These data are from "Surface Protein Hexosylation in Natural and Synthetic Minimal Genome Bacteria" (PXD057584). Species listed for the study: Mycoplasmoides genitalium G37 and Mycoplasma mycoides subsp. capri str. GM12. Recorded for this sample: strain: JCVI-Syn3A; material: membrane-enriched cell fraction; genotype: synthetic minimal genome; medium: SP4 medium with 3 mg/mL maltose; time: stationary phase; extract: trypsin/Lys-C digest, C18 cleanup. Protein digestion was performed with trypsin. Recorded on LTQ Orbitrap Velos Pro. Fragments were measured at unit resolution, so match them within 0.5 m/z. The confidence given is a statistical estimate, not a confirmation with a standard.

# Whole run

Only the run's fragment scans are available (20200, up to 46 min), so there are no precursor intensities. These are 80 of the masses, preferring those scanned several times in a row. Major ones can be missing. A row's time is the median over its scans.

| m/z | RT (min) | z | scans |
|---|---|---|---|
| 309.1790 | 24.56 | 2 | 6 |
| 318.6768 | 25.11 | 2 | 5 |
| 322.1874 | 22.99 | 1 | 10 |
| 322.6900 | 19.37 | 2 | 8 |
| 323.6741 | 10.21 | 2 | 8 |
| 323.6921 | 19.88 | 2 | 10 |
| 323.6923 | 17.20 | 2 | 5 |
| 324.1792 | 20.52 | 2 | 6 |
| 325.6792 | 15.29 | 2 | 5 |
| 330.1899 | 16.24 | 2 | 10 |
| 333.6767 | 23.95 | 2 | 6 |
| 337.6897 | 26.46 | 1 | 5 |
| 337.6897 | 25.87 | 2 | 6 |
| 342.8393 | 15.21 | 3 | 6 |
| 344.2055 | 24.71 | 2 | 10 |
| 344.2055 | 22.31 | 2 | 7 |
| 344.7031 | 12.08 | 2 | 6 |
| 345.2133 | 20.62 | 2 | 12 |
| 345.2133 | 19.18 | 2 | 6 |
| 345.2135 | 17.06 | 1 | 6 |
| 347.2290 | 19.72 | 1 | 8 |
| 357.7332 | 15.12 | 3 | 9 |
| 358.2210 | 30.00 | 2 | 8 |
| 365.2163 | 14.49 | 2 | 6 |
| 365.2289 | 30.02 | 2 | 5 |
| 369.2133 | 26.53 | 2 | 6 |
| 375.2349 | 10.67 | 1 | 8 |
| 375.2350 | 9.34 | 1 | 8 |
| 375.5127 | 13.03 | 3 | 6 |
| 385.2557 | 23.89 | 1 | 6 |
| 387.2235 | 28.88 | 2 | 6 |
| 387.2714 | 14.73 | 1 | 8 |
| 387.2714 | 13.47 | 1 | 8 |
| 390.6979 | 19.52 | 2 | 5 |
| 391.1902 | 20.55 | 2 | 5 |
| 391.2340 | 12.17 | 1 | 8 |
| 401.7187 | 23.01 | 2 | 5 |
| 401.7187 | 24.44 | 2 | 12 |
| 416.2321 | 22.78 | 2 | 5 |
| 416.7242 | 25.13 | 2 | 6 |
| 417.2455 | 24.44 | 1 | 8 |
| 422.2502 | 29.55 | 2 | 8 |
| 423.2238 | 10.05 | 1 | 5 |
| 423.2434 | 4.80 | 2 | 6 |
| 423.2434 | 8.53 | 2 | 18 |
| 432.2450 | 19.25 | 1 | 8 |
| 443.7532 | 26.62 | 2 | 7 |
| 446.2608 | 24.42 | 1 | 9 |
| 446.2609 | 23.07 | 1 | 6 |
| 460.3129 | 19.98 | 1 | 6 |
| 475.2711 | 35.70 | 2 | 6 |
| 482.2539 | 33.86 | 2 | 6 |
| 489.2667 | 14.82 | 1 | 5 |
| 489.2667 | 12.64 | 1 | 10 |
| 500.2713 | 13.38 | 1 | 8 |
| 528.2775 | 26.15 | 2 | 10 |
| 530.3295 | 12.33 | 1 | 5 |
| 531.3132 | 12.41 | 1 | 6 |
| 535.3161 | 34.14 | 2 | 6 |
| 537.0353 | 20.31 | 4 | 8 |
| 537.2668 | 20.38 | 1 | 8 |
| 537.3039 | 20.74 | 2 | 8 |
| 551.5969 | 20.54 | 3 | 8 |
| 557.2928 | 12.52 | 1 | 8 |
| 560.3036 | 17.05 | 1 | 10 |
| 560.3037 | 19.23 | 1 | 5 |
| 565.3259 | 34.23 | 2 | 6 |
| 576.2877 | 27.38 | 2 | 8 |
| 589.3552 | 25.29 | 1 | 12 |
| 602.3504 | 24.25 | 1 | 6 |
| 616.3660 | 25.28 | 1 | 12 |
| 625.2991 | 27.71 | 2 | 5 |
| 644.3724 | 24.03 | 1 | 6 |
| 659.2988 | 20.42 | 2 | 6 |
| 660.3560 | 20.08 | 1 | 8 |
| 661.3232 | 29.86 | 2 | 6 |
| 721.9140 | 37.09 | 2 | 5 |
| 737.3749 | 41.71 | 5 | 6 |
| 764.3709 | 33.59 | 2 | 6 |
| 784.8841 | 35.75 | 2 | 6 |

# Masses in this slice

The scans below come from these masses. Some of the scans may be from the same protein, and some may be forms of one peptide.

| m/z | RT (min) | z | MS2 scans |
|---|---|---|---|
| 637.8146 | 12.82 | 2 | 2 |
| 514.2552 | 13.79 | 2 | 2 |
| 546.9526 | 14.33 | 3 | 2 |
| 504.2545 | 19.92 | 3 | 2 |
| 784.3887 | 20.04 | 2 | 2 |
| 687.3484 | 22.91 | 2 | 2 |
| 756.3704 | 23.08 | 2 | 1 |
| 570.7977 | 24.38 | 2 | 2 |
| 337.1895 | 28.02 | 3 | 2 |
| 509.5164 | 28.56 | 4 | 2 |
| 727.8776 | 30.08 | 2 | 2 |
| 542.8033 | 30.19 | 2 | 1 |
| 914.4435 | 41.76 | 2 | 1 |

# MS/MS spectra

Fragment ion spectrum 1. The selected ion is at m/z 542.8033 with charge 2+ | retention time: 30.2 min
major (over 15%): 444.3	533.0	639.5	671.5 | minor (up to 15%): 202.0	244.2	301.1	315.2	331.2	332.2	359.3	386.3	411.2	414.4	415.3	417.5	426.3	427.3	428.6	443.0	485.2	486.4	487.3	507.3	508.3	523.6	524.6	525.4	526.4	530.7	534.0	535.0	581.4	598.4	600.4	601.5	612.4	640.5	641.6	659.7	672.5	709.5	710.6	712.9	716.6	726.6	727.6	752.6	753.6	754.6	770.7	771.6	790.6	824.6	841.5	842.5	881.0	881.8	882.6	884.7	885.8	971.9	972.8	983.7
Proposed peptide: ISNVALQDPK, 0.99
Explained peaks: 244.2 -> y2 | 315.2 -> b3 | 359.3 -> y3 | 386.3 -> a4 | 414.4 -> b4 | 415.3 -> b4 13C | 443.0 -> y8^2+ | 485.2 -> b5 | 487.3 -> y4 | 581.4 -> b6-NH3 | 598.4 -> b6 | 600.4 -> y5 | 601.5 -> y5 13C | 671.5 -> y6 | 672.5 -> y6 13C | 726.6 -> b7 | 727.6 -> b7 13C | 752.6 -> y7-H2O | 770.7 -> y7 | 771.6 -> y7 13C | 841.5 -> b8 | 842.5 -> b8 13C | 884.7 -> y8 | 885.8 -> y8 13C

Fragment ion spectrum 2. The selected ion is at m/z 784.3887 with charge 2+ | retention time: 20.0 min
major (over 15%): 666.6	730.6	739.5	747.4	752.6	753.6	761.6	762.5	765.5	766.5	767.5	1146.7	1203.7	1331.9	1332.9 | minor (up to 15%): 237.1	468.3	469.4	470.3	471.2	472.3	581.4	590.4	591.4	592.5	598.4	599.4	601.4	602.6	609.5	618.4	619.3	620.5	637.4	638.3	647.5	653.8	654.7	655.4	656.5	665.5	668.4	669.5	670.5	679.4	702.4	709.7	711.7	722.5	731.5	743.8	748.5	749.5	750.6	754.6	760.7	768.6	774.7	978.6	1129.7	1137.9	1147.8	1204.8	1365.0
Proposed peptide: HVKPTNED(cam)SEGGIK, 0.30
Explained peaks: 237.1 -> b2 | 590.4 -> y6 | 602.6 -> y11^2+ | 666.6 -> y12^2+ | 978.6 -> b8 | 1203.7 -> y11 | 1204.8 -> y11 13C | 1331.9 -> y12 | 1332.9 -> y12 13C

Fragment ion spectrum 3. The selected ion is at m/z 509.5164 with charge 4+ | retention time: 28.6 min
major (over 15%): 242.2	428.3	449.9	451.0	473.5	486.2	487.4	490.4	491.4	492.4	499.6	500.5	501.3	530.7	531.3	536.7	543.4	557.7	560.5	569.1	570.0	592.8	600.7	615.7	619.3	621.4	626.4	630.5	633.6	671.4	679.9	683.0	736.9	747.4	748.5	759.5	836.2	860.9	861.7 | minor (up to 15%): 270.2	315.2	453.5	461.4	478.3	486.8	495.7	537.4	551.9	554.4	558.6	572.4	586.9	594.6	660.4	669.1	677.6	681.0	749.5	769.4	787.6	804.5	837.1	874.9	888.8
Proposed peptide: HVKPTNEDSEGGIKDIPAK, 0.99
Explained peaks: 315.2 -> y3 | 428.3 -> y4 | 449.9 -> y9^2+ | 461.4 -> b8^2+ | 536.7 -> b15^3+ | 543.4 -> y5 | 557.7 -> y11^2+ or y16^3+ | 569.1 -> b10^2+ | 600.7 -> y17^3+ | 615.7 -> y12^2+ | 626.4 -> b12^2+ | 671.4 -> y6 | 679.9 -> y13^2+ | 683.0 -> b13^2+ | 736.9 -> y14^2+ | 787.6 -> y15^2+ | 804.5 -> b15^2+ | 836.2 -> y16^2+ | 860.9 -> b16^2+

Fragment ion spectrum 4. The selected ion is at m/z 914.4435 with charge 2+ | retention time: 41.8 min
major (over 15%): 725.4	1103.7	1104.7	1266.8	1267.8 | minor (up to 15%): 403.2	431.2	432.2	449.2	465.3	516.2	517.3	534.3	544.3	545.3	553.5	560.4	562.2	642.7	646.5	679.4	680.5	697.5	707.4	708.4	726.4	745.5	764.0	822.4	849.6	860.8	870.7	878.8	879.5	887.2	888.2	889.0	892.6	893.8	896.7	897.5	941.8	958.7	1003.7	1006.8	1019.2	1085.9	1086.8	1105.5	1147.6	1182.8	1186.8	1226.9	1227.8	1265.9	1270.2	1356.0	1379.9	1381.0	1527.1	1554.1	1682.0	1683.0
Proposed peptide: EGDFLYPNFVEEIQK, 0.99
Explained peaks: 431.2 -> b4-H2O | 432.2 -> b4-H2O 13C | 544.3 -> b5-H2O | 545.3 -> b5-H2O 13C | 562.2 -> b5 | 646.5 -> y5 | 697.5 -> a6 | 707.4 -> b6-H2O | 708.4 -> b6-H2O 13C | 725.4 -> b6 | 726.4 -> b6 13C | 745.5 -> y6 | 892.6 -> y7 | 893.8 -> y7 13C | 1006.8 -> y8 | 1103.7 -> y9 | 1104.7 -> y9 13C | 1182.8 -> b10 | 1266.8 -> y10 | 1267.8 -> y10 13C | 1379.9 -> y11 | 1381.0 -> y11 13C

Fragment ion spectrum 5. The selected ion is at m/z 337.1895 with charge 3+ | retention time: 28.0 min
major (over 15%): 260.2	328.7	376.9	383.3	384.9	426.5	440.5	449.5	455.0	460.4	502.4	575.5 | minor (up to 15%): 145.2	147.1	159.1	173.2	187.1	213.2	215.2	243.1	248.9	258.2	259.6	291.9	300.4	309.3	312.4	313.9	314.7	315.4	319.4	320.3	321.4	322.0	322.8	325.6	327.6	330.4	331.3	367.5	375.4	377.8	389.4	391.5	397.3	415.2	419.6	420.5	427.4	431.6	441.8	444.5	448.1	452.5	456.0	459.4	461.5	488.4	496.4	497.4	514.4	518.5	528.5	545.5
Proposed peptide: TGVANALAHR, 0.98
Explained peaks: 159.1 -> b2 | 213.2 -> b5-H2O^2+ | 258.2 -> b3 | 376.9 -> y7^2+ | 383.3 -> y3 | 426.5 -> y8^2+ | 455.0 -> y9^2+ | 496.4 -> y4 | 514.4 -> b6

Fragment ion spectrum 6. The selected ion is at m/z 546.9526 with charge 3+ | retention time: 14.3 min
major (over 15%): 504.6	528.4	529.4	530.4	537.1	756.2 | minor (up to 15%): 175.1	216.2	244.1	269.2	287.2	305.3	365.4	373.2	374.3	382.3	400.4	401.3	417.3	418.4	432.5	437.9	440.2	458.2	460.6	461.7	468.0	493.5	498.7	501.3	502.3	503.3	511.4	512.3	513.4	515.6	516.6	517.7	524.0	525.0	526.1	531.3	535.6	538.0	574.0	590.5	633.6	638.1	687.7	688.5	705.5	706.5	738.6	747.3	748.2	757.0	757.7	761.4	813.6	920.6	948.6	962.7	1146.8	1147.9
Proposed peptide: KHVKPTNEDSEGGIK, 0.99
Explained peaks: 468.0 -> b8^2+ | 504.6 -> y14^3+ | 516.6 -> b9-H2O^2+ or y10-H2O^2+ | 525.0 -> y10^2+ or b9^2+ | 574.0 -> y11^2+ | 687.7 -> y13^2+ | 705.5 -> y7 | 706.5 -> y7 13C | 756.2 -> y14^2+

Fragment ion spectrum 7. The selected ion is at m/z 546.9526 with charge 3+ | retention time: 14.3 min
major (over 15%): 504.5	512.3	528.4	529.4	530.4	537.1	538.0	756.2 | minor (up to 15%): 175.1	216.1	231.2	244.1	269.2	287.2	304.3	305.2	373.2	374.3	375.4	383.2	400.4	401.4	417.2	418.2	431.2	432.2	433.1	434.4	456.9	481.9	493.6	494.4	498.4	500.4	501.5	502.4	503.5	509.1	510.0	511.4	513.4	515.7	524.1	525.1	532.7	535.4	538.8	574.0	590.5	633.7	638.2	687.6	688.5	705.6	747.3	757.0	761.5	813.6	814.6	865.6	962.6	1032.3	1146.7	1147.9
Same precursor as scan 6 and at about the same time. The peaks in common include scan 6's y11^2+, y13^2+, y14^2+ and y14^3+.
Proposed peptide: KHVKPTNEDSEGGIK, 0.99
Explained peaks: 504.5 -> y14^3+ | 574.0 -> y11^2+ | 687.6 -> y13^2+ | 756.2 -> y14^2+

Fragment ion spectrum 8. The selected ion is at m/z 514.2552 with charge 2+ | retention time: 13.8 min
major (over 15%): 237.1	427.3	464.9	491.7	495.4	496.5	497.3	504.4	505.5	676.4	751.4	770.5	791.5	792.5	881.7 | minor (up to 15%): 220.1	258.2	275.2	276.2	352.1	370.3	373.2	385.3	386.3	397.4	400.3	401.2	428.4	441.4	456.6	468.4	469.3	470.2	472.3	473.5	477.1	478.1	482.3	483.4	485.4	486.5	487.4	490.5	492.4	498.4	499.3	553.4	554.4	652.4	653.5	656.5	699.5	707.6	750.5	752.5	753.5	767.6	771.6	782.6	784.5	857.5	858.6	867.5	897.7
Proposed peptide: VHDGETIEK, 0.99
Explained peaks: 237.1 -> b2 | 258.2 -> y2-H2O | 352.1 -> b3 | 464.9 -> y8^2+ | 472.3 -> y4-H2O | 490.5 -> y4 | 676.4 -> y6 | 791.5 -> y7 | 792.5 -> y7 13C | 881.7 -> b8

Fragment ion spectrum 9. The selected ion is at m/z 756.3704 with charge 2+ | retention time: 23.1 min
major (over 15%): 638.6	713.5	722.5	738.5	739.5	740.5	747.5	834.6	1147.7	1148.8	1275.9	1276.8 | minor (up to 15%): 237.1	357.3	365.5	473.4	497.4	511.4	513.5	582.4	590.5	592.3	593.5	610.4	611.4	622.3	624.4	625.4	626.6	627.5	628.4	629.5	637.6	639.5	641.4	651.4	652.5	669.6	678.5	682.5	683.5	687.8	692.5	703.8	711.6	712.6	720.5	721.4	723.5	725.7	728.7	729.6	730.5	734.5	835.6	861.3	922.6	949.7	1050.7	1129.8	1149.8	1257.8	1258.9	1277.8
Proposed peptide: HVKPTN(deam)EDSEGGIK, 0.98
Explained peaks: 237.1 -> b2 | 357.3 -> y4-NH3 | 365.5 -> b3 | 590.5 -> y6 | 638.6 -> y12^2+ | 678.5 -> b6 | 683.5 -> b13^2+ | 747.5 -> precursor-H2O^2+ | 834.6 -> y8 | 835.6 -> y8 13C | 922.6 -> b8 | 949.7 -> y9 | 1050.7 -> y10 | 1129.8 -> y11-H2O | 1147.7 -> y11 | 1148.8 -> y11 13C | 1257.8 -> y12-H2O | 1258.9 -> y12-NH3 | 1275.9 -> y12 | 1276.8 -> y12 13C

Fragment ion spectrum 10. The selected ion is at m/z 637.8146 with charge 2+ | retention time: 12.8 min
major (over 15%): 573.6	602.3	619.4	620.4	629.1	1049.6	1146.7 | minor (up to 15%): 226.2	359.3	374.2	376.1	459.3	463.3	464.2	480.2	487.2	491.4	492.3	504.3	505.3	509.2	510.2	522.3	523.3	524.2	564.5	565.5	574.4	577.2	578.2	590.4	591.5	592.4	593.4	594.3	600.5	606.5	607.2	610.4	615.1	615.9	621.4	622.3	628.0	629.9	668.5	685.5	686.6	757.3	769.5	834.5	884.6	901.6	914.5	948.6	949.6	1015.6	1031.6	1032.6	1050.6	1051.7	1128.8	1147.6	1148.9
Relative to scan 9, the neutral mass is about 237.11 Da lighter. The peaks in common include that scan's y6 and y8. Shifted by that mass: that scan's b8 to 685.5 (b6 here).
Proposed peptide: KPTNEDSEGGIK, 0.99
Explained peaks: 226.2 -> b2 | 374.2 -> y4 | 590.4 -> y6 | 629.1 -> precursor-H2O^2+ | 668.5 -> b6-NH3 | 685.5 -> b6 | 686.6 -> b6 13C | 834.5 -> y8 | 884.6 -> b8-NH3 | 901.6 -> b8 | 948.6 -> y9 | 1015.6 -> b10 | 1031.6 -> y10-H2O | 1049.6 -> y10 | 1050.6 -> y10 13C | 1128.8 -> b11 | 1146.7 -> y11 | 1147.6 -> y11 13C

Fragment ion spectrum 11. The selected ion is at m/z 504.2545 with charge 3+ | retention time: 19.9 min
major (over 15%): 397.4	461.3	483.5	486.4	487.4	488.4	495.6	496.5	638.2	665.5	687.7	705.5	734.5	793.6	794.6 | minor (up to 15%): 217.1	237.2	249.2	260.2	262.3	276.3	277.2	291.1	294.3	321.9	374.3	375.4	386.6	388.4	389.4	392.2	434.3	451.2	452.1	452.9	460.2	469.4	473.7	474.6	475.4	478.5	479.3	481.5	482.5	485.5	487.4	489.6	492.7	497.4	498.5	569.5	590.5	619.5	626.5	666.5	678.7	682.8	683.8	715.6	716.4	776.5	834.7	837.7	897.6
Compared with scan 9, the neutral mass is about 0.98 Da lighter. The peaks in common include that scan's b2, y6, y8 and y12^2+.
Proposed peptide: HVKPTNEDSEGGIK, 0.99
Explained peaks: 237.2 -> b2 | 260.2 -> y2 | 374.3 -> y4 | 461.3 -> b8^2+ | 569.5 -> b10^2+ | 590.5 -> y6 | 626.5 -> b12^2+ | 638.2 -> y12^2+ | 687.7 -> y13^2+ | 705.5 -> y7 | 834.7 -> y8

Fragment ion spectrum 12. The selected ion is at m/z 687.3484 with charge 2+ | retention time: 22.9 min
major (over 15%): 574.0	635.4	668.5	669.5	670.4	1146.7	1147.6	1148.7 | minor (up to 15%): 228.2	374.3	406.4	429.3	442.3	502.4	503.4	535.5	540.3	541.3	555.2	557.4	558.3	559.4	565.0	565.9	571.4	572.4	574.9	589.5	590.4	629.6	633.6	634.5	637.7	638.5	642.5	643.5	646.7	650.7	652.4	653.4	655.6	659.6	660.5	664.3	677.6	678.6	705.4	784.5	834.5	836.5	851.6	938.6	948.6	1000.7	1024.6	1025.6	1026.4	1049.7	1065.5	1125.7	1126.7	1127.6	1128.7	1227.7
Compared with scan 10, the neutral mass is about 99.07 Da heavier. Shared peaks include scan 10's y4, y6, y8, y9, y10 and y11. Moved by the same mass: scan 10's b6 to 784.5 (b7 here), b8 to 1000.7 (b9 here), b11 to 1227.7 (b12 here).
Proposed peptide: VKPTNEDSEGGIK, 0.99
Explained peaks: 228.2 -> b2 | 374.3 -> y4 | 540.3 -> b5 | 572.4 -> y6-H2O | 574.0 -> y11^2+ | 590.4 -> y6 | 652.4 -> b6-NH3 | 705.4 -> y7 | 784.5 -> b7 | 834.5 -> y8 | 948.6 -> y9 | 1000.7 -> b9 | 1049.7 -> y10 | 1146.7 -> y11 | 1147.6 -> y11 13C | 1227.7 -> b12

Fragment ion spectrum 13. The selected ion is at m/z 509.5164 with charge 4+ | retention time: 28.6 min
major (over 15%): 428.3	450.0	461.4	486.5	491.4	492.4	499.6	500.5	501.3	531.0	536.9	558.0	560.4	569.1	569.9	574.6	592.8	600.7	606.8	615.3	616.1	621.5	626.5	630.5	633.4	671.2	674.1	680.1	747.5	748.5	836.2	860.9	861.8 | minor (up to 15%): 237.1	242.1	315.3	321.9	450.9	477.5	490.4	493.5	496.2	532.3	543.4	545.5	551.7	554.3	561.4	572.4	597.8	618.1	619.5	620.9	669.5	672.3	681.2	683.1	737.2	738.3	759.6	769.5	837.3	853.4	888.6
Same precursor as scan 3 and at about the same time. The peaks in common include that scan's y3, y4, y5, y9^2+, y12^2+, y13^2+, y14^2+ and y16^2+.
Proposed peptide: HVKPTNEDSEGGIKDIPAK, 0.99
Explained peaks: 237.1 -> b2 | 315.3 -> y3 | 428.3 -> y4 | 450.0 -> y9^2+ | 461.4 -> b8^2+ | 536.9 -> b15^3+ | 543.4 -> y5 | 558.0 -> y11^2+ | 560.4 -> b10-H2O^2+ | 569.1 -> b10^2+ | 597.8 -> b11^2+ | 615.3 -> y12^2+ | 626.5 -> b12^2+ | 680.1 -> y13^2+ | 683.1 -> b13^2+ | 737.2 -> y14^2+ | 836.2 -> y16^2+ | 860.9 -> b16^2+

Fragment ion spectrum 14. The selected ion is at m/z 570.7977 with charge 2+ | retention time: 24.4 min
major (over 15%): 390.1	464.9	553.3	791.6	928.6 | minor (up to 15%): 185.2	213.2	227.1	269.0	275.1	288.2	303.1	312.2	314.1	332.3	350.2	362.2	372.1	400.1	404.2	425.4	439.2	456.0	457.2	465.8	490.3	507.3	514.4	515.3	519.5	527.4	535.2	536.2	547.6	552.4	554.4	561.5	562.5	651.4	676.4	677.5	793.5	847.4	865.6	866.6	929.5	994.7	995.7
Relative to scan 8, this peptide measures about 113.09 Da heavier. Shared peaks include that scan's y4, y6, y7 and y8^2+. Moved by the same mass: scan 8's b2 to 350.2 (b3 here), b8 to 994.7 (b9 here).
Proposed peptide: IVHDGETIEK, 0.99
Explained peaks: 350.2 -> b3 | 464.9 -> y8^2+ | 490.3 -> y4 | 514.4 -> y9^2+ | 651.4 -> b6 | 676.4 -> y6 | 677.5 -> y6 13C | 791.6 -> y7 | 928.6 -> y8 | 929.5 -> y8 13C | 994.7 -> b9 | 995.7 -> b9 13C

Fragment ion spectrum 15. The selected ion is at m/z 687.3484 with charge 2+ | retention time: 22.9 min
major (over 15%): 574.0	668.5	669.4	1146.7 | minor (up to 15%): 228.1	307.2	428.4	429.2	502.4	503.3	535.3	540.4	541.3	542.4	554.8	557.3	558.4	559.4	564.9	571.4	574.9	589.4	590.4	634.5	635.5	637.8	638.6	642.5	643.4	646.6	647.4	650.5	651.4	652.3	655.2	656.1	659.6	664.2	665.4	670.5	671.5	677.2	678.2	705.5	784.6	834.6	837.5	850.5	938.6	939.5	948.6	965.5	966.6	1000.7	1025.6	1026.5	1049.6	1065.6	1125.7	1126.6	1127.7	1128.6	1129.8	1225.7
Same precursor as scan 12 and at about the same time. Shared peaks include scan 12's b2, b5, b9, y6, y9, y10, y11 and y11^2+.
Proposed peptide: VKPTNEDSEGGIK, 0.99
Explained peaks: 228.1 -> b2 | 540.4 -> b5 | 574.0 -> y11^2+ | 590.4 -> y6 | 651.4 -> b6-H2O | 652.3 -> b6-NH3 | 948.6 -> y9 | 1000.7 -> b9 | 1049.6 -> y10 | 1146.7 -> y11

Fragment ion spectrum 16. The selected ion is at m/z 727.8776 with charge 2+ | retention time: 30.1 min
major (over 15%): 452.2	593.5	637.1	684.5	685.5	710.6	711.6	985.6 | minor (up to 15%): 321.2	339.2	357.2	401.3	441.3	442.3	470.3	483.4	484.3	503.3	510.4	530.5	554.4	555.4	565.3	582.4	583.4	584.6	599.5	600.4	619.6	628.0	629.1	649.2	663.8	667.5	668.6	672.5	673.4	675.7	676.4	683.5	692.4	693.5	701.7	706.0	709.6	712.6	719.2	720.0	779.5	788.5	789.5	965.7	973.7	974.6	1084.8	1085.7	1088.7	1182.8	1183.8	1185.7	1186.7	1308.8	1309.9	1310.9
Compared with scan 14, this peptide measures about 314.16 Da heavier. Shared peaks include scan 14's y6. Shifted by that mass: that scan's b6 to 965.7 (b9 here), b9 to 1308.8 (b12 here).
Proposed peptide: ASVIVH(cam)DGETIEK, 0.55; or ASVIVHD(cam)GETIEK, 0.15
The fragments leave the site open.
Explained peaks, assuming the first: 339.2 -> y6^2+ | 442.3 -> a5 | 452.2 -> b5-H2O | 470.3 -> b5 | 619.6 -> y5 | 676.4 -> y6 | 719.2 -> precursor-H2O^2+ | 779.5 -> b7 | 965.7 -> b9 | 985.6 -> y8 | 1308.8 -> b12 | 1309.9 -> b12 13C

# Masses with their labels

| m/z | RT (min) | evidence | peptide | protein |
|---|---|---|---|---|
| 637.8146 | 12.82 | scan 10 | KPTNEDSEGGIK | rplX |
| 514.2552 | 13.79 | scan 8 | VHDGETIEK | rpsU |
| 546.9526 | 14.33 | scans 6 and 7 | KHVKPTNEDSEGGIK | rplX |
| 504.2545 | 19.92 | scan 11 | HVKPTNEDSEGGIK | rplX |
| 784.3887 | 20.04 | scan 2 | HVKPTNED(cam)SEGGIK (only a guess) | rplX, if the peptide is right |
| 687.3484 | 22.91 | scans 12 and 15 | VKPTNEDSEGGIK | rplX |
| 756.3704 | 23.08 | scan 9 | HVKPTN(deam)EDSEGGIK | rplX |
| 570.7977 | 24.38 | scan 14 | IVHDGETIEK | rpsU |
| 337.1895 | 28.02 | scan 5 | TGVANALAHR | Hemoglobin fetal subunit beta (P02081) of Bos taurus (or a close relative), a contaminant |
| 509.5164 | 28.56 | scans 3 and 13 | HVKPTNEDSEGGIKDIPAK | rplX |
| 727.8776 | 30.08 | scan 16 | ASVIVH(cam)DGETIEK (uncertain) | rpsU, if the peptide is right |
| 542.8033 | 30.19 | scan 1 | ISNVALQDPK | rplX |
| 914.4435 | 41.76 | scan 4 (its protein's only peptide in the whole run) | EGDFLYPNFVEEIQK | Glycosyl transferase 2 family protein (A0AAE2JT07) (rests on one peptide) |

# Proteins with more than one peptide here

- Scans 1, 3, 6, 7, 9, 10, 11, 12, 13 and 15: 6 peptides of Large ribosomal subunit protein uL24 (rplX, Q6MSN6, Mycoplasma mycoides). These scans cover residues 45-64 and 67-76 of its 108 residues. Scan 2 may belong here too.
- Scans 8 and 14: 2 peptides of Small ribosomal subunit protein bS21 (rpsU, A0AAE2JSU8, Mycoplasma mycoides). These scans cover residues 5-14 of its 54 residues. Scan 16 may belong here too.